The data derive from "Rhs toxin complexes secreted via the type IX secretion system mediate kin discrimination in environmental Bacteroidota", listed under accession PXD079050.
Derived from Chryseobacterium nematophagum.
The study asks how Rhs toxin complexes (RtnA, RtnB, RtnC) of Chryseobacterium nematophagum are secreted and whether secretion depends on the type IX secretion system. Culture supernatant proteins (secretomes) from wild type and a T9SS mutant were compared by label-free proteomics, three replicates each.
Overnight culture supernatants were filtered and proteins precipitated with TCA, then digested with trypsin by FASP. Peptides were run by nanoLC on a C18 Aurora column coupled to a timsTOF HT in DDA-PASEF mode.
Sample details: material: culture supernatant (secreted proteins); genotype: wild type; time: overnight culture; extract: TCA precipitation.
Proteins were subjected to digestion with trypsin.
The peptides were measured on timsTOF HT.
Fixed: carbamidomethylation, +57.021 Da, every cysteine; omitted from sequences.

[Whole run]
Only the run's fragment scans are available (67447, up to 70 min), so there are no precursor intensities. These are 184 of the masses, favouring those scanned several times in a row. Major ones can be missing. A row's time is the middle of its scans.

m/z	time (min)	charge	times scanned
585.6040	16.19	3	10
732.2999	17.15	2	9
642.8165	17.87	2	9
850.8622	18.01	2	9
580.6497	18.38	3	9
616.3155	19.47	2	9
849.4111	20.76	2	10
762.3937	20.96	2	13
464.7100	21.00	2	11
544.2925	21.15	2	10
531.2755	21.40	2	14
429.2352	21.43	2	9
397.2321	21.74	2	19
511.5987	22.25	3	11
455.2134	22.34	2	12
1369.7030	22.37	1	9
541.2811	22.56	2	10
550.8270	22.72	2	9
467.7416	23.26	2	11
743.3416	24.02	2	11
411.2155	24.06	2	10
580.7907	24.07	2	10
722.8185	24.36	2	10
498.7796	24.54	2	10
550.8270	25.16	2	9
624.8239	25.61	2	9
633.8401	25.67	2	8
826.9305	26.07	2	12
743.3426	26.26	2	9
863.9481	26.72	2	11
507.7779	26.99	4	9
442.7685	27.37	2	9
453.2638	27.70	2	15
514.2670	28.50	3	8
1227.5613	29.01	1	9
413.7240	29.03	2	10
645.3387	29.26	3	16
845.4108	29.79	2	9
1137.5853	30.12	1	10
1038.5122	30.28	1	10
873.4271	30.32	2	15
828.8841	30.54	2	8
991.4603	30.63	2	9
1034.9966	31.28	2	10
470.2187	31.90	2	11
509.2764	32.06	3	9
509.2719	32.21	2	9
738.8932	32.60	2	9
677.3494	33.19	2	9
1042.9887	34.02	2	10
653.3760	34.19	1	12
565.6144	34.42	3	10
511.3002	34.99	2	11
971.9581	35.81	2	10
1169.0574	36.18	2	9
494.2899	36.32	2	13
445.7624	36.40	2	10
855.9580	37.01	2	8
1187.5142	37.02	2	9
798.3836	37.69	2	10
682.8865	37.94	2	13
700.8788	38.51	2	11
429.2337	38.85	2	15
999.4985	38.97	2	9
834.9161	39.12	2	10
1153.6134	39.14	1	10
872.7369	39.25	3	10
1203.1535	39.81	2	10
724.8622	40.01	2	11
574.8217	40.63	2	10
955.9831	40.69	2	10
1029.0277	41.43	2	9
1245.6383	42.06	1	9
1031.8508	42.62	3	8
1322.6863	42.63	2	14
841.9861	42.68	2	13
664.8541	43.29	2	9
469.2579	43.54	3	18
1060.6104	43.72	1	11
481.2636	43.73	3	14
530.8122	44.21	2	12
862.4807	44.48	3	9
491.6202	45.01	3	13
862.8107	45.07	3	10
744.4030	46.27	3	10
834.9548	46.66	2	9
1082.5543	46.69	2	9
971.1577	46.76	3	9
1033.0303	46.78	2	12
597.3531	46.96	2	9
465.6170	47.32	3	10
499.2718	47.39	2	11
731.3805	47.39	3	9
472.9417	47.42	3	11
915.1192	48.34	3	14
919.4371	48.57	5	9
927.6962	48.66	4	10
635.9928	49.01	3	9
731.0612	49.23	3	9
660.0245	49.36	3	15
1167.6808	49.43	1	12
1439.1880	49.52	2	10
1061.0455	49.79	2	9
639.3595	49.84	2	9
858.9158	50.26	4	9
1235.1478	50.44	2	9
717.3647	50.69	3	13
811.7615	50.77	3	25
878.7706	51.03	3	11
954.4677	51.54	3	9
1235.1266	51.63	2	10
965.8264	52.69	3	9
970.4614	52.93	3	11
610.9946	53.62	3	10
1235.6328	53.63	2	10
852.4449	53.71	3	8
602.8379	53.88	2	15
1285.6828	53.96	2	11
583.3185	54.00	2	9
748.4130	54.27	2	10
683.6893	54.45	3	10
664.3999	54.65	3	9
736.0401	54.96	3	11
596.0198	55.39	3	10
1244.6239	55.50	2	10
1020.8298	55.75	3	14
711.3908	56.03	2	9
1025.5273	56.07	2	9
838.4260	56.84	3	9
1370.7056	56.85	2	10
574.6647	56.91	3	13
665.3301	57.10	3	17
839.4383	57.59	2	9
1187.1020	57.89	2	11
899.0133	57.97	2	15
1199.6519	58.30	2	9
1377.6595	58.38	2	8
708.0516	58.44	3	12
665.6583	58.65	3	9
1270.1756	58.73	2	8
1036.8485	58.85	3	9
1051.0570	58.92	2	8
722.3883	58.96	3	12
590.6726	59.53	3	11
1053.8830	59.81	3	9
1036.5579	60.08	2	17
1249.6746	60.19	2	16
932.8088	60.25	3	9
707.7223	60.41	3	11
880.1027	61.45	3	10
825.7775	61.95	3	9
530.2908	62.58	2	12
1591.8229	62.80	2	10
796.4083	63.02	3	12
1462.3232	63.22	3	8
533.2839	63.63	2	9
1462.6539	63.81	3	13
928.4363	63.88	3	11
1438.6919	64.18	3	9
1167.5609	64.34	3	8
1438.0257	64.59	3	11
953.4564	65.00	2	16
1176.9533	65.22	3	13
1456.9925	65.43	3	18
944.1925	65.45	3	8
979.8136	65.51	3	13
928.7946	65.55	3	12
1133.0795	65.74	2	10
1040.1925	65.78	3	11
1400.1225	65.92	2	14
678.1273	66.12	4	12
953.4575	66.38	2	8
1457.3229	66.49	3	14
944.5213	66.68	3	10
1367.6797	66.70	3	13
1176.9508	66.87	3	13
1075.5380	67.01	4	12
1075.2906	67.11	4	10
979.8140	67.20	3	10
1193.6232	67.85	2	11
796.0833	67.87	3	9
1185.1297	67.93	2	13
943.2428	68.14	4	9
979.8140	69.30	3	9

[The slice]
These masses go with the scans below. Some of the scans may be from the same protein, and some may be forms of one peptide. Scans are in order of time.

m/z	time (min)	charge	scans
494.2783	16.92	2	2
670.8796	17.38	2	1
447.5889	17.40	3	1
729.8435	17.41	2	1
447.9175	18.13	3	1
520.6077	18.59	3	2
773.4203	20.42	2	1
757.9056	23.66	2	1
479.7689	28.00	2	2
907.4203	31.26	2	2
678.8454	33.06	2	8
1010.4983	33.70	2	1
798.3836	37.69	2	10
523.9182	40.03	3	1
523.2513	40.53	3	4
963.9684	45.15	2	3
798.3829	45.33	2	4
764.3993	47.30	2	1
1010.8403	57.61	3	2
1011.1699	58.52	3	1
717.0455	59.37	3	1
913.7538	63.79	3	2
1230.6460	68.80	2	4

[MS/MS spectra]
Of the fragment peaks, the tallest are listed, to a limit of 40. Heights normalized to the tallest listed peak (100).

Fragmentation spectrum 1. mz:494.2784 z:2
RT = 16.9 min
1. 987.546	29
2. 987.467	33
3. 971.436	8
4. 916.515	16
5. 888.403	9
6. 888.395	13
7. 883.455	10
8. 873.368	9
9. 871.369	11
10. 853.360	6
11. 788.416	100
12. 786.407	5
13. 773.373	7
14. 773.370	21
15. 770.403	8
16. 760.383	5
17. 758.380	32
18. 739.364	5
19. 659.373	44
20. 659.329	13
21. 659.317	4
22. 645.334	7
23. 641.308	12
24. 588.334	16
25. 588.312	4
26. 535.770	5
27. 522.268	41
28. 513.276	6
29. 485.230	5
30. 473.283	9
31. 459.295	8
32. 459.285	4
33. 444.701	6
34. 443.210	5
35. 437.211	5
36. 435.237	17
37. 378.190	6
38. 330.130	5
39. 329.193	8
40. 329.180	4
Annotation:
b3+	329.18
internal EAE	330.13
y4+	459.30
y5+	588.33
y6+	659.37
b7+	770.40
y7+	788.42
y8+	916.52
precursor+	987.55
Suggested sequence: AKEAELQAK (prob. 0.99)
Source protein: Uncharacterized protein (D1632_11715, A0A3M7L8K2)
Another precursor seems to contribute: VDNHSPYR (2+, m/z 494.24): y3+ 435.24, y4+ 522.27, y5+ 659.33, y6+ 773.37, y7+ 888.40

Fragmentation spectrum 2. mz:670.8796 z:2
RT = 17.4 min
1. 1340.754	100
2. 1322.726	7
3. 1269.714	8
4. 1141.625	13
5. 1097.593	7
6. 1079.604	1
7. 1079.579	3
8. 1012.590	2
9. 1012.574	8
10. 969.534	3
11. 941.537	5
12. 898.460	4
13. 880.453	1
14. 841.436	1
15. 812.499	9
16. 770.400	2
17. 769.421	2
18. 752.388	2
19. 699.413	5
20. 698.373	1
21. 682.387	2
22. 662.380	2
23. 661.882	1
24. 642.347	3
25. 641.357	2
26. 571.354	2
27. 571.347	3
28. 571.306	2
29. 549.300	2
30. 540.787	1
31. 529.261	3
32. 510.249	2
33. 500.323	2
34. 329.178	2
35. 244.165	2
Relative to scan 1, the neutral mass is about 353.20 Da heavier. Recurring here: that scan's b3+ and b7+. Moved by the same mass: scan 1's y4+ to 812.50 (y7+ here), y5+ to 941.54 (y8+ here), y6+ to 1012.57 (y9+ here), y7+ to 1141.63 (y10+ here), y8+ to 1269.71 (y11+ here).
Annotation:
y2+	244.17
b3+	329.18
y4+	500.32
b5+	529.26
b10-NH3++	540.79
b10++	549.30
y10++	571.31
y5+	571.35
b6+	642.35
precursor-H2O++	661.88
precursor-H2O++ isotope	662.38
y6-NH3+	682.39
y6+	699.41
b7-H2O+	752.39
b7+	770.40
y7+	812.50
b8+	841.44
y8+	941.54
b9+	969.53
y9+	1012.57
b10-H2O+	1079.58
b10+	1097.59
y10+	1141.63
y11+	1269.71
precursor+	1340.75
Suggested sequence: AKEAELQAKQPK (prob. 0.99)
Source protein: Uncharacterized protein (D1632_11715, A0A3M7L8K2)

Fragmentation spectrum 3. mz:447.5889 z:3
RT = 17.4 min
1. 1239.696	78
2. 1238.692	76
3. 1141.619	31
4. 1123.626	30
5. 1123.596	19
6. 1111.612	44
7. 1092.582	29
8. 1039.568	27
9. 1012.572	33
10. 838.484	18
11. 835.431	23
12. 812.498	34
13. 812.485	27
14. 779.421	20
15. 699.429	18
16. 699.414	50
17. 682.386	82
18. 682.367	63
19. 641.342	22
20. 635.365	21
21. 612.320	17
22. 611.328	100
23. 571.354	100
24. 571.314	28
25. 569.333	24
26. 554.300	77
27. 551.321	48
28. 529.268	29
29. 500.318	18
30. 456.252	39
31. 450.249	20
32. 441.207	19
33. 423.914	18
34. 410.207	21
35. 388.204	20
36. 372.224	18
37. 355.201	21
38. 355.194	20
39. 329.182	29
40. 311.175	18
Same neutral mass as scan 2, at another charge and at about the same time. Shared peaks include scan 2's b3+, y4+, y5+, y6+, y7+, y9+, y10+ and y10++.
Annotation:
b3+	329.18
y3-NH3+	355.19
y3+	372.22
y4+	500.32
y10++	571.31
y5+	571.35
y11++	635.37
y6-NH3+	682.39
y6+	699.41
y7+	812.50
y9+	1012.57
y10+	1141.62
Suggested sequence: AKEAELQAKQPK (prob. 0.99)
Source protein: Uncharacterized protein (D1632_11715, A0A3M7L8K2)

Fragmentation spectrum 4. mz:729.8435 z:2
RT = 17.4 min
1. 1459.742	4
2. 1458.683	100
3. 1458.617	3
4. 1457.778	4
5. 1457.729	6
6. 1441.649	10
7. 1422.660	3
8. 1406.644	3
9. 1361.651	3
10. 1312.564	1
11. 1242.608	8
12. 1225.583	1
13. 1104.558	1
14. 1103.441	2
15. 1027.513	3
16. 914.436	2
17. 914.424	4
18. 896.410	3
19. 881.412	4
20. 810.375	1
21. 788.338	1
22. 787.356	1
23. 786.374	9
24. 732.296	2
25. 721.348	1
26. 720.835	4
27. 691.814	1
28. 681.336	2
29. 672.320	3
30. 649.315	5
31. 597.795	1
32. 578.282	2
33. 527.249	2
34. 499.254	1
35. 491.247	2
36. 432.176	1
Annotation:
b4+	432.18
y4+	491.25
b5-H2O+	527.25
y5+	578.28
y6+	649.32
precursor-H2O++	720.84
y7+	786.37
b7+	810.38
b8+	881.41
y8+	914.44
y9+	1027.51
y11-NH3+	1225.58
y11+	1242.61
b12+	1312.56
precursor+	1458.68
Suggested sequence: SENTLQHASTNEK (prob. 0.75)

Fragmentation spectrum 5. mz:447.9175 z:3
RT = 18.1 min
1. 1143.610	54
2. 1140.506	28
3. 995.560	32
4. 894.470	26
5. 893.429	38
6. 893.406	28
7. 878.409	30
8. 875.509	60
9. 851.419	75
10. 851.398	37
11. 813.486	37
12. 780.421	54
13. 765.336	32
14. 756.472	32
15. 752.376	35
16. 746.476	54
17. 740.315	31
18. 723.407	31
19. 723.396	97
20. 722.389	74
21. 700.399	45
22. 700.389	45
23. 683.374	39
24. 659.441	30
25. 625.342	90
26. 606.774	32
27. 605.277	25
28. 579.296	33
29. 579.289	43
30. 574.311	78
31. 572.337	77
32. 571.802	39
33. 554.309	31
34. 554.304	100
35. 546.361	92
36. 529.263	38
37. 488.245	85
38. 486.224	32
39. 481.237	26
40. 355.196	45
Against scan 3, this peptide measures about 0.99 Da heavier. Moved by the same mass, divided by the ion's charge: that scan's y5+ to 572.34, y6+ to 700.40, y7+ to 813.49, y10++ to 571.80.
Annotation:
y3-H2O+	355.20
b5+	529.26
y10++	571.80
y5+	572.34
y6-NH3+	683.37
y6+	700.40
y7+	813.49
y9-H2O+	995.56
Suggested sequence: AKEAELQAKQ(+0.98)PK (prob. 0.65)
Source protein: Uncharacterized protein (D1632_11715, A0A3M7L8K2), if the peptide is right

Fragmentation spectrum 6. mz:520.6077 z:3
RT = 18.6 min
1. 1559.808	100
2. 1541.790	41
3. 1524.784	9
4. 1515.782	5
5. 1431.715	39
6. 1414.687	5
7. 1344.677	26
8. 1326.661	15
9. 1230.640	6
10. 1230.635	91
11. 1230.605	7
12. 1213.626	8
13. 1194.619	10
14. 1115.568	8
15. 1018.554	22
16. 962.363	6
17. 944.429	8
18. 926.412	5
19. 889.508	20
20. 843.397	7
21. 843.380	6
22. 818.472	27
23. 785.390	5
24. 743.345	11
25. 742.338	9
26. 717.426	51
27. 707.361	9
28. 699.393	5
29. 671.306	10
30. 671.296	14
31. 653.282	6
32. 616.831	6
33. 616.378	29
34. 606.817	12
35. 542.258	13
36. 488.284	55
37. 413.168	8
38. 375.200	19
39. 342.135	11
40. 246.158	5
Annotation:
y2+	246.16
y3+	375.20
internal PDEA	413.17
y4+	488.28
b5+	542.26
y11-H2O++	606.82
y5+	616.38
b6+	671.30
y6+	717.43
b7+	742.34
y7+	818.47
b8+	843.38
y8+	889.51
b9+	944.43
y9+	1018.55
y10-H2O+	1115.57
y11+	1230.64
y12-H2O+	1326.66
y12+	1344.68
y13-NH3+	1414.69
y13+	1431.72
precursor+	1559.81
Suggested sequence: KSNPDEATTKIEAR (prob. 0.99)
Source protein: Uncharacterized protein (D1632_11715, A0A3M7L8K2)

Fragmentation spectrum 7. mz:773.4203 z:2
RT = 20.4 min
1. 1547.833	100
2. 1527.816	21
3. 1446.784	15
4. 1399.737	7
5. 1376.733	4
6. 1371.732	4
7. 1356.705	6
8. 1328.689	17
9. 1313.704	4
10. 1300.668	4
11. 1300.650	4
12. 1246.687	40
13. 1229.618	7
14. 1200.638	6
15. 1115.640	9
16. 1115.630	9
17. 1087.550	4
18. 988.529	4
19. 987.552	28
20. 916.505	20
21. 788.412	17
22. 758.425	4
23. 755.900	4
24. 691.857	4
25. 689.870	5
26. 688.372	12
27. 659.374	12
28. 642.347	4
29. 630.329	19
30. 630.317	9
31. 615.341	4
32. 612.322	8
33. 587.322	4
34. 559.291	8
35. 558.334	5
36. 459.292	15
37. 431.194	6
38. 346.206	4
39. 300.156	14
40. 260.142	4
Compared with scan 1, the neutral mass is about 558.28 Da heavier. Recurring here: scan 1's y4+, y6+, y7+ and y8+. Moved by the same mass: scan 1's b7+ to 1328.69 (b12+ here).
Annotation:
internal MK	260.14
b3+	300.16
y3+	346.21
b4+	431.19
y4+	459.29
y10++	558.33
b5+	559.29
b6-H2O+	612.32
y11-NH3++	615.34
b6+	630.33
y6-NH3+	642.35
y6+	659.37
y12++	688.37
b13-NH3++	691.86
b7+	758.43
y7+	788.41
y8+	916.51
y9+	987.55
b10+	1087.55
y10+	1115.64
b11+	1200.64
y11+	1246.69
b12+	1328.69
a13+	1371.73
b13+	1399.74
y13+	1446.78
Suggested sequence: VAEMKAKEAELQAK (prob. 0.99)
Source protein: Uncharacterized protein (D1632_11715, A0A3M7L8K2)

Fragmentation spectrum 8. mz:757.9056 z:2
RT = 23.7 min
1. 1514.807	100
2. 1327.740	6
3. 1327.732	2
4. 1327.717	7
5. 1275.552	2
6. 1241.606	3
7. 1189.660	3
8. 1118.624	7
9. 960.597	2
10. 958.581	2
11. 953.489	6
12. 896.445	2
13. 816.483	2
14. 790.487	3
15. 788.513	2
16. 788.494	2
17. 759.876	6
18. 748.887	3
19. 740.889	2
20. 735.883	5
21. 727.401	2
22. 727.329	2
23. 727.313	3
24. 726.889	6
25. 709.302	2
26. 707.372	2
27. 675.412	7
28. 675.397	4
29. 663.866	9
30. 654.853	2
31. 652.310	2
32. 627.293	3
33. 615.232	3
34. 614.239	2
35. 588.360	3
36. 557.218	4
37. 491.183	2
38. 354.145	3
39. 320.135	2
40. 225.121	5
Annotation:
b5+	557.22
b6+	614.24
y12-H2O++	654.85
y12++	663.87
y6+	675.40
b7-H2O+	709.30
b7+	727.31
precursor-H2O++	748.89
y7+	788.49
b9+	953.49
y9+	958.58
y10+	1118.62
y11+	1189.66
precursor+	1514.81
Suggested sequence: STHACGILLETGKK (prob. 0.99)
Source protein: GNAT family N-acetyltransferase (D1632_07210, A0A3M7LD25)

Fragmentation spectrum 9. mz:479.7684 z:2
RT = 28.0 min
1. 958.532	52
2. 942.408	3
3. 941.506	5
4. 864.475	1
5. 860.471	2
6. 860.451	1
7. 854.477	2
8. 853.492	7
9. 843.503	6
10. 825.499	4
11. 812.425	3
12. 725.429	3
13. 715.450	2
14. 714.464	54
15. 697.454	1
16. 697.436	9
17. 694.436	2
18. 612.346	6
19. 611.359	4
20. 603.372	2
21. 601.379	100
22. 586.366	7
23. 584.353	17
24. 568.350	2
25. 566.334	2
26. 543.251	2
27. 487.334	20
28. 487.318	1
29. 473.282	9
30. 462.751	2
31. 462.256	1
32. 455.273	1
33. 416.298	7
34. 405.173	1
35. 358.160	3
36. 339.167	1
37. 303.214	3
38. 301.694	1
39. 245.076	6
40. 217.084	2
Annotation:
a2+	217.08
b2+	245.08
y2+	303.21
b3+	358.16
y3+	416.30
internal NALR	455.27
y4+	487.33
y5-NH3+	584.35
y5+	601.38
y6-NH3+	697.44
y6+	714.46
b7+	812.43
y7-H2O+	825.50
y7+	843.50
precursor+	958.53
Suggested sequence: DEINALRK (prob. 0.99)
Source protein: Uncharacterized protein (D1632_11715, A0A3M7L8K2)

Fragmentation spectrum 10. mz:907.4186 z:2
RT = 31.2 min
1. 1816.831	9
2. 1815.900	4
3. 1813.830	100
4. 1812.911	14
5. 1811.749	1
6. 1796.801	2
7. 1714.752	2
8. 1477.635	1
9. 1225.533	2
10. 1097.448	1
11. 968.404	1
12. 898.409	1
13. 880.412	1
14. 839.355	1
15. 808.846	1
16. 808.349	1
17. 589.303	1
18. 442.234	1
Annotation:
b4+	442.23
b5+	589.30
y13++	808.35
y13++ isotope	808.85
y7+	839.36
precursor-H2O++	898.41
y8+	968.40
y9+	1097.45
y10+	1225.53
y14+	1714.75
precursor+	1813.83
Suggested sequence: VVNEFKEEMACCAVK (prob. 0.90)
Source protein: Bifunctional purine biosynthesis protein PurH (purH, A0A3M7LAK7)

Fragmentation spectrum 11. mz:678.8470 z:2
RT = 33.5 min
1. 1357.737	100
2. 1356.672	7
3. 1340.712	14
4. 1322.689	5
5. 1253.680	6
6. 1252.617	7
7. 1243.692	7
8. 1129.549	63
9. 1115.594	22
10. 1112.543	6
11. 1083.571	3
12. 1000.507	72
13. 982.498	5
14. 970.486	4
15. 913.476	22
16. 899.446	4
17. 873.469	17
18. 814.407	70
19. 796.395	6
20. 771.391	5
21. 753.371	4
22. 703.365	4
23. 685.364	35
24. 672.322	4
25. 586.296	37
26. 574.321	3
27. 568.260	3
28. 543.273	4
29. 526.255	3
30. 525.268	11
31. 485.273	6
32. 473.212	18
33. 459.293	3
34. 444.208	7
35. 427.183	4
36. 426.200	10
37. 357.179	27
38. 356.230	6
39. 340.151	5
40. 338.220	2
Annotation:
b3-NH3+	340.15
b3+	357.18
b4+	485.27
y9-H2O+	982.50
y9+	1000.51
y10-NH3+	1112.54
y10+	1129.55
Suggested sequence: NIEKSSM(+15.99)FSLGK (prob. 0.50)
Source protein: YdhG-like domain-containing protein (D1631_02415, A0A3M7TDZ6), if the peptide is right
Another precursor seems to contribute: NKLEGLEDALQK (2+, m/z 679.37): b3+ 356.23, y4+ 459.29, y5+ 574.32, y6+ 703.37, y8+ 873.47, b8+ 899.45, b9+ 970.49, b10+ 1083.57, y10+ 1115.59, y11+ 1243.69

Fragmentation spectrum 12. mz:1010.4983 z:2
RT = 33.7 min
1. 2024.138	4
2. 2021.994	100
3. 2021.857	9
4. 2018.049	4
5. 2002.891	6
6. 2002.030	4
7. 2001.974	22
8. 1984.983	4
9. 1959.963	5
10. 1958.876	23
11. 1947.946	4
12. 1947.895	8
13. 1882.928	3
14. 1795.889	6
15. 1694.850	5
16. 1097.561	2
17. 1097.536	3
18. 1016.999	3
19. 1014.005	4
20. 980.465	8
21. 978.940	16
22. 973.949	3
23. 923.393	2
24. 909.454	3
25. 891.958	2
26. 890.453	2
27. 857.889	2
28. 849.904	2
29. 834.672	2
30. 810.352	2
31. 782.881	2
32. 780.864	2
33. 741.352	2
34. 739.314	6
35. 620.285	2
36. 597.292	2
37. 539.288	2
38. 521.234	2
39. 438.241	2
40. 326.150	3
Annotation:
b3+	326.15
y3+	438.24
y4+	539.29
b13++	620.29
b7+	739.31
b15++	741.35
b16-H2O++	782.88
b8+	810.35
b10+	980.47
y10+	1097.54
y16+	1694.85
y17+	1795.89
y18+	1882.93
Suggested sequence: HSTPCGVAIGSTALETYQK (prob. 0.99)
Source protein: Bifunctional purine biosynthesis protein PurH (purH, A0A3M7LAK7)

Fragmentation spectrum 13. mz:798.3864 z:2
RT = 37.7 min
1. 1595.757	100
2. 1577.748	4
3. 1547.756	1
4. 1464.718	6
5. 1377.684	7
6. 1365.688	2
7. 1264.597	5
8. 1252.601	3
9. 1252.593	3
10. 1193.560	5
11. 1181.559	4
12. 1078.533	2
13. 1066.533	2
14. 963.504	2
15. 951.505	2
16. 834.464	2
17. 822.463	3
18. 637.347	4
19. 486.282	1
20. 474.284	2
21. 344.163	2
Annotation:
y3+	474.28
y4+	637.35
y6+	822.46
y7+	951.51
y10-NH3+	1264.60
Suggested sequence: (+27.99)-TNASNEEGKYWLR (prob. 0.35)
Source protein: T9SS C-terminal target domain-containing protein (D1631_13380, A0A3M7TID4), if the peptide is right

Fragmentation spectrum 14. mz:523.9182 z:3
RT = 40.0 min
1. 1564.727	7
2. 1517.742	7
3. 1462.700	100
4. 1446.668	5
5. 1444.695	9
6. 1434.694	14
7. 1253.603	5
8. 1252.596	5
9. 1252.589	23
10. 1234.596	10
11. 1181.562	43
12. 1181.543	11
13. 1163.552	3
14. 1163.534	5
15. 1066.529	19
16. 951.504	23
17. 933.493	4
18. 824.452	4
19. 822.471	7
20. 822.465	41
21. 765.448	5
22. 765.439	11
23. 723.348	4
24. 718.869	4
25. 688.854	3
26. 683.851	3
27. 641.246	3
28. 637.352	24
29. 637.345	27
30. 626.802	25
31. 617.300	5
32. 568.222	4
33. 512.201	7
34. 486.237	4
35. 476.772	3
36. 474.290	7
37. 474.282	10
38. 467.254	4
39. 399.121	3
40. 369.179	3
Annotation:
y7-H2O++	467.25
y3+	474.28
y4+	637.35
y5+	765.44
y6+	822.47
y7-H2O+	933.49
y7+	951.50
Suggested sequence: TN(+0.98)ASNEEGKYWLR with an M+1 precursor (prob. 0.55); alternatively TNASN(+0.98)EEGKYWLR with an M+1 precursor (prob. 0.25)
Source protein: T9SS C-terminal target domain-containing protein (D1631_13380, A0A3M7TID4), if the peptide is right

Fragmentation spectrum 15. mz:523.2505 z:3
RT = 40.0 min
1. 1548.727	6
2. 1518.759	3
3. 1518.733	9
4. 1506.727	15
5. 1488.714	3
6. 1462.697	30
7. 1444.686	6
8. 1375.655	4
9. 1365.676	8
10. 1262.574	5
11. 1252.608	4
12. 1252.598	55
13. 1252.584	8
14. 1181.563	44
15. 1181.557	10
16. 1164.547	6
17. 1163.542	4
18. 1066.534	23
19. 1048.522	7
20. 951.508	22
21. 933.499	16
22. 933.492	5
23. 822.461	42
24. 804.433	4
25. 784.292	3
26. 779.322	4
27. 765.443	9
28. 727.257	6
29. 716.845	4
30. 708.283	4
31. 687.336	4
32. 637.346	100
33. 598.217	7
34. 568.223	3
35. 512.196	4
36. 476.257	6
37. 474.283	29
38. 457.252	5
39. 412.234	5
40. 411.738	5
Annotation:
y6++	411.74
y3-NH3+	457.25
y3+	474.28
y7++	476.26
y4+	637.35
y5+	765.44
y6+	822.46
y7-H2O+	933.49
y7+	951.51
Suggested sequence: TNASNEEGKYWLR (prob. 0.90)
Source protein: T9SS C-terminal target domain-containing protein (D1631_13380, A0A3M7TID4)

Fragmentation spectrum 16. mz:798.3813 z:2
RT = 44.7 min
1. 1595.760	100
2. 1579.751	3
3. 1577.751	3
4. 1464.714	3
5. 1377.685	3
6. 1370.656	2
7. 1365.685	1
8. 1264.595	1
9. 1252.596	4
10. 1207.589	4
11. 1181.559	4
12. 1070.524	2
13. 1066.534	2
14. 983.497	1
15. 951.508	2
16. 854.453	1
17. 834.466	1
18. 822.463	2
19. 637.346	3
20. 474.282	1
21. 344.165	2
Annotation:
y3+	474.28
y4+	637.35
y6+	822.46
y7+	951.51
y10-NH3+	1264.60
Suggested sequence: (+27.99)-TNASNEEGKYWLR (prob. 0.35)
Source protein: T9SS C-terminal target domain-containing protein (D1631_13380, A0A3M7TID4), if the peptide is right

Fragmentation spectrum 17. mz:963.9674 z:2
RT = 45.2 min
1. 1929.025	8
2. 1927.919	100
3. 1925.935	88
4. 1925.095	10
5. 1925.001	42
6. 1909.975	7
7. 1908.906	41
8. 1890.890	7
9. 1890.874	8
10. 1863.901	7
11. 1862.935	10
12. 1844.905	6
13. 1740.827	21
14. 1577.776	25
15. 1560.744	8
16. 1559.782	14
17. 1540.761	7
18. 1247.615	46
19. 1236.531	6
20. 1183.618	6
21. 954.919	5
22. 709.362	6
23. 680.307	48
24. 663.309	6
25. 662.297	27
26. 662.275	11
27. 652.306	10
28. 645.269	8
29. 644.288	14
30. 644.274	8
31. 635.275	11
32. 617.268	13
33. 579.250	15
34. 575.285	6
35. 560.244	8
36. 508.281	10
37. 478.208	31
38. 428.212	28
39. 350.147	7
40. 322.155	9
Annotation:
a2+	322.16
b2+	350.15
internal QTTP	428.21
b3+	478.21
y4+	508.28
b4+	579.25
a5+	652.31
b5-H2O+	662.30
b5+	680.31
y11-CH4SO+	1183.62
y11+	1247.62
y14-H2O+	1559.78
y14-NH3+	1560.74
y14+	1577.78
y15+	1740.83
Suggested sequence: WYQTTPDN(+0.98)LEAVM(+15.99)TLK (prob. 0.75)
Source protein: Uncharacterized protein (D1632_11715, A0A3M7L8K2), if the peptide is right

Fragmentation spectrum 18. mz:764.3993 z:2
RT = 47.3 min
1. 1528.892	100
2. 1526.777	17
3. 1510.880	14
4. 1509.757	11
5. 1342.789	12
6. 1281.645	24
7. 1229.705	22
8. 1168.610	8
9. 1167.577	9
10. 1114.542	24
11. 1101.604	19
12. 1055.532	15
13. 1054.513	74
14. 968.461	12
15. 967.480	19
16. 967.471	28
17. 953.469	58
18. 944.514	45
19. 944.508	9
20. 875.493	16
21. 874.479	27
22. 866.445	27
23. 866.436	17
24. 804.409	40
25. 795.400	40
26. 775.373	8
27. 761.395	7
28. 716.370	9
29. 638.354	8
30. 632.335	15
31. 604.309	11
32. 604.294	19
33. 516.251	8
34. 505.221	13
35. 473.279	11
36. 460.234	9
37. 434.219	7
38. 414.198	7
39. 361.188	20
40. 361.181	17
Annotation:
b3+	361.19
y6+	632.34
y7+	795.40
y8+	866.44
y9+	953.47
y10+	1054.51
y12+	1281.65
Suggested sequence: VFNLTSAYDAAISR (prob. 0.99)
Source protein: Bifunctional purine biosynthesis protein PurH (purH, A0A3M7LAK7)
Another precursor seems to contribute: SVIKNIIVLDMAGR (2+, m/z 764.95): y4+ 434.22, y7+ 761.40, y8+ 874.48, y10+ 1101.60, y11+ 1229.71, y12+ 1342.79

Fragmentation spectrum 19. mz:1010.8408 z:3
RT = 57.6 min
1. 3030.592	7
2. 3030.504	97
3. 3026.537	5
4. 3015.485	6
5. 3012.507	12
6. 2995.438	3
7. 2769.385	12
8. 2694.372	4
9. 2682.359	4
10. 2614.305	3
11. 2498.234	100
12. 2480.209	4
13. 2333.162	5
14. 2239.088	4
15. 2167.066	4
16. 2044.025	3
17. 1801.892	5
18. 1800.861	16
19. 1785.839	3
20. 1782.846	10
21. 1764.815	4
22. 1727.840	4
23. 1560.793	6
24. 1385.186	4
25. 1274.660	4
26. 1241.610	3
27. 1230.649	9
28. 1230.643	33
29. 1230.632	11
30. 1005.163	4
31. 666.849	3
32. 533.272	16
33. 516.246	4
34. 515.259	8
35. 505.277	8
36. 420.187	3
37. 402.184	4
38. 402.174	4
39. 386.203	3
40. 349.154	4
Annotation:
b3+	349.15
internal NSAL	386.20
b4-H2O+	402.17
b4+	420.19
a5+	505.28
b5-H2O+	515.26
b5-NH3+	516.25
b5+	533.27
precursor-NH3+++	1005.16
y11+	1230.64
y24++	1385.19
y14+	1560.79
b15-H2O+	1782.85
b15+	1800.86
y18+	2167.07
y21-H2O+	2480.21
y21+	2498.23
y23+	2682.36
y24+	2769.39
precursor+	3030.50
Suggested sequence: FNSALPYAEKWYQTTPDNLEAVMTLK (prob. 0.90)
Source protein: Uncharacterized protein (D1632_11715, A0A3M7L8K2)

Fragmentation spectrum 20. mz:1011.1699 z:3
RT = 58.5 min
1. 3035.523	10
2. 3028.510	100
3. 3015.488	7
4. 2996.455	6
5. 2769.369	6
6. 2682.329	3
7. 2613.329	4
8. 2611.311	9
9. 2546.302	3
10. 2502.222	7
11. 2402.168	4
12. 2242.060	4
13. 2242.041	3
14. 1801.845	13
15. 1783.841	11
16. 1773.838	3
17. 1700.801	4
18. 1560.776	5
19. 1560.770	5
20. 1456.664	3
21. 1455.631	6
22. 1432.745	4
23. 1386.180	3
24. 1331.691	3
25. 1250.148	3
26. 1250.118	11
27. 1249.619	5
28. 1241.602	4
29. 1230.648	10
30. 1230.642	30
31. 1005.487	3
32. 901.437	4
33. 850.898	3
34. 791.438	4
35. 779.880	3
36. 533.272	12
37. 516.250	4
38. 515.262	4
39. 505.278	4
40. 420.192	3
Compared with scan 19, this peptide measures about 0.99 Da heavier. The peaks in common include scan 19's b4+, b5+ and y11+. Shifted by that mass: scan 19's b15+ to 1801.85.
Annotation:
b4+	420.19
a5+	505.28
b5-H2O+	515.26
b5-NH3+	516.25
b5+	533.27
y7+	791.44
b14++	850.90
b15++	901.44
precursor-NH3+++	1005.49
y11+	1230.64
y21-NH3++	1241.60
y21++	1250.12
y12+	1331.69
y13+	1432.75
b14+	1700.80
b15-H2O+	1783.84
b15+	1801.85
y20+	2402.17
Suggested sequence: FNSALPYAEKWYQ(+0.98)TTPDNLEAVMTLK (prob. 0.60)
Source protein: Uncharacterized protein (D1632_11715, A0A3M7L8K2), if the peptide is right

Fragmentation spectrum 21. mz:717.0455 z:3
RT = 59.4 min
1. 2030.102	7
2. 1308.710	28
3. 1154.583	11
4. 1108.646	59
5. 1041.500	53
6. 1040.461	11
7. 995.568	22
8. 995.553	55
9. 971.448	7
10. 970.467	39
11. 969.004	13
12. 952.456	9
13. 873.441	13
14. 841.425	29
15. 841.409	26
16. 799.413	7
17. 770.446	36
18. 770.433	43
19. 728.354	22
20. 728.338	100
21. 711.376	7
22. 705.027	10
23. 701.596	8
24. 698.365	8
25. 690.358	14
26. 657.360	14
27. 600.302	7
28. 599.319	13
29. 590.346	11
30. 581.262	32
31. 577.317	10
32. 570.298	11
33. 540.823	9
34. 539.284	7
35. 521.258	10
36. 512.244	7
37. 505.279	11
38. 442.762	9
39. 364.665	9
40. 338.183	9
Annotation:
y2+	338.18
y5++	364.67
y8-H2O++	512.24
y8++	521.26
internal PQLAE	539.28
y4+	581.26
b11++	590.35
b6+	657.36
y11++	690.36
precursor-NH3+++	711.38
y5+	728.34
b7+	770.45
y6+	841.43
y7-H2O+	952.46
y7+	970.47
b9+	995.55
y8+	1041.50
b10+	1108.65
y9+	1154.58
b12+	1308.71
Suggested sequence: KATLQDLPQLAELFDQYR (prob. 0.99)
Source protein: GNAT family N-acetyltransferase (D1632_07210, A0A3M7LD25)

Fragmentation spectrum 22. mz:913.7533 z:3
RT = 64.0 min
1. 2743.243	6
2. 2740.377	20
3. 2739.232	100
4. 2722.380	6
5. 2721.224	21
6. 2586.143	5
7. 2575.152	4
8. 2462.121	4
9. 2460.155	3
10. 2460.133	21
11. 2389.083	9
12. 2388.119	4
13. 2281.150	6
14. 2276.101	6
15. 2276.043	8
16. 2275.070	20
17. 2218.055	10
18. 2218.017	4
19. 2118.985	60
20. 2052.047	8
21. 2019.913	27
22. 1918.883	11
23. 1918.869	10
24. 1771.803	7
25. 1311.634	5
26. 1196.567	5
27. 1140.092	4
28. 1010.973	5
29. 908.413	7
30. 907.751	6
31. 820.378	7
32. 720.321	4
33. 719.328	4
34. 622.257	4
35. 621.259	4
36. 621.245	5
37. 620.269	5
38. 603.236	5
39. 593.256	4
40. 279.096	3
Annotation: no ion series assigned
Suggested sequence: no reliable match
Part of the spectrum fits: YDANGVVTFDTQDTGFVHSSYGMVK (3+, m/z 913.42): b2+ 279.10, b6+ 620.27, b8+ 820.38, y16+ 1771.80, y17+ 1918.87, y18+ 2019.91, y19+ 2118.99, y20+ 2218.06, y21+ 2275.07, y23+ 2460.16

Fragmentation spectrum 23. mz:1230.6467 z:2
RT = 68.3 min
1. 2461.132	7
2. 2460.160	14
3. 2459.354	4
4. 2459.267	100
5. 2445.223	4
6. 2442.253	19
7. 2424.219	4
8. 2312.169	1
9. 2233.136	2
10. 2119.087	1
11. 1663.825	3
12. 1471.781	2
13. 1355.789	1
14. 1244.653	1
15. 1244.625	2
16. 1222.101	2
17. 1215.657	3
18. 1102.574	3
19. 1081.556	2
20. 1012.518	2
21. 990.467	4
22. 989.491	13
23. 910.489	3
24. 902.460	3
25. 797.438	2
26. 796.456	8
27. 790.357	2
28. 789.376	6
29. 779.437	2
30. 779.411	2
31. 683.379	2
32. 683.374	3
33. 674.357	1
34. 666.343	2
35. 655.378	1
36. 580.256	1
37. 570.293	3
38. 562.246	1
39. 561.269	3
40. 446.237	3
Annotation: no ion series assigned
Suggested sequence: unknown
Part of the spectrum fits: LNVNELINGNYLISLDLDNGQK (2+, m/z 1230.15): y4+ 446.24, b6+ 683.37, y7+ 789.38, b7+ 796.46, y8+ 902.46, y9+ 989.49, b10+ 1081.56, y10+ 1102.57, y11+ 1215.66, b11+ 1244.63, y15+ 1663.83

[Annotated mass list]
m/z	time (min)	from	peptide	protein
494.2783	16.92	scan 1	AKEAELQAK	Uncharacterized protein (A0A3M7L8K2)
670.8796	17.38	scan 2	AKEAELQAKQPK	Uncharacterized protein (A0A3M7L8K2)
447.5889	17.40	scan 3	AKEAELQAKQPK	Uncharacterized protein (A0A3M7L8K2)
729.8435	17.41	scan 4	SENTLQHASTNEK (uncertain)	-
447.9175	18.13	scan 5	AKEAELQAKQ(+0.98)PK (uncertain)	Uncharacterized protein (A0A3M7L8K2), if the peptide is right
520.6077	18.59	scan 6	KSNPDEATTKIEAR	Uncharacterized protein (A0A3M7L8K2)
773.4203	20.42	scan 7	VAEMKAKEAELQAK	Uncharacterized protein (A0A3M7L8K2)
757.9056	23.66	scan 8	STHACGILLETGKK	GNAT family N-acetyltransferase (A0A3M7LD25)
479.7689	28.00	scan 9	DEINALRK	Uncharacterized protein (A0A3M7L8K2)
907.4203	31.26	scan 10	VVNEFKEEMACCAVK	purH
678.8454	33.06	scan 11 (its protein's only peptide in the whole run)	NIEKSSM(+15.99)FSLGK (uncertain)	YdhG-like domain-containing protein (A0A3M7TDZ6), if the peptide is right (rests on one peptide)
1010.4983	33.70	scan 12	HSTPCGVAIGSTALETYQK	purH
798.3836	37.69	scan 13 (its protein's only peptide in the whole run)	(+27.99)-TNASNEEGKYWLR (only a guess)	T9SS C-terminal target domain-containing protein (A0A3M7TID4), if the peptide is right (rests on one peptide)
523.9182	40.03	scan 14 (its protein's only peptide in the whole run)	TN(+0.98)ASNEEGKYWLR with an M+1 precursor (uncertain)	T9SS C-terminal target domain-containing protein (A0A3M7TID4), if the peptide is right (rests on one peptide)
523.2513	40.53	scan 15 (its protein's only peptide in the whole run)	TNASNEEGKYWLR	T9SS C-terminal target domain-containing protein (A0A3M7TID4) (rests on one peptide)
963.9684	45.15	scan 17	WYQTTPDN(+0.98)LEAVM(+15.99)TLK (uncertain)	Uncharacterized protein (A0A3M7L8K2), if the peptide is right
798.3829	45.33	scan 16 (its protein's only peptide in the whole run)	(+27.99)-TNASNEEGKYWLR (only a guess)	T9SS C-terminal target domain-containing protein (A0A3M7TID4), if the peptide is right (rests on one peptide)
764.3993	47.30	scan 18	VFNLTSAYDAAISR	purH
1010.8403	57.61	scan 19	FNSALPYAEKWYQTTPDNLEAVMTLK	Uncharacterized protein (A0A3M7L8K2)
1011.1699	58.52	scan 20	FNSALPYAEKWYQ(+0.98)TTPDNLEAVMTLK (uncertain)	Uncharacterized protein (A0A3M7L8K2), if the peptide is right
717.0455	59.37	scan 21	KATLQDLPQLAELFDQYR	GNAT family N-acetyltransferase (A0A3M7LD25)
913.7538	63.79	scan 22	unassigned	-
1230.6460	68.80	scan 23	unassigned	-

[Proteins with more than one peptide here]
- Scans 1, 2, 3, 6, 7, 9 and 19: 6 peptides of Uncharacterized protein (D1632_11715, A0A3M7L8K2). These scans cover residues 266-286, 290-315 and 327-343 of its 343 residues. Scans 5, 17 and 20 may belong here too.
- Scans 8 and 21: 2 peptides of GNAT family N-acetyltransferase (D1632_07210, A0A3M7LD25). These scans cover residues 6-23 and 108-121 of its 151 residues.
- Scans 10, 12 and 18: 3 peptides of Bifunctional purine biosynthesis protein PurH (purH, A0A3M7LAK7). These scans cover residues 175-188 and 256-289 of its 505 residues.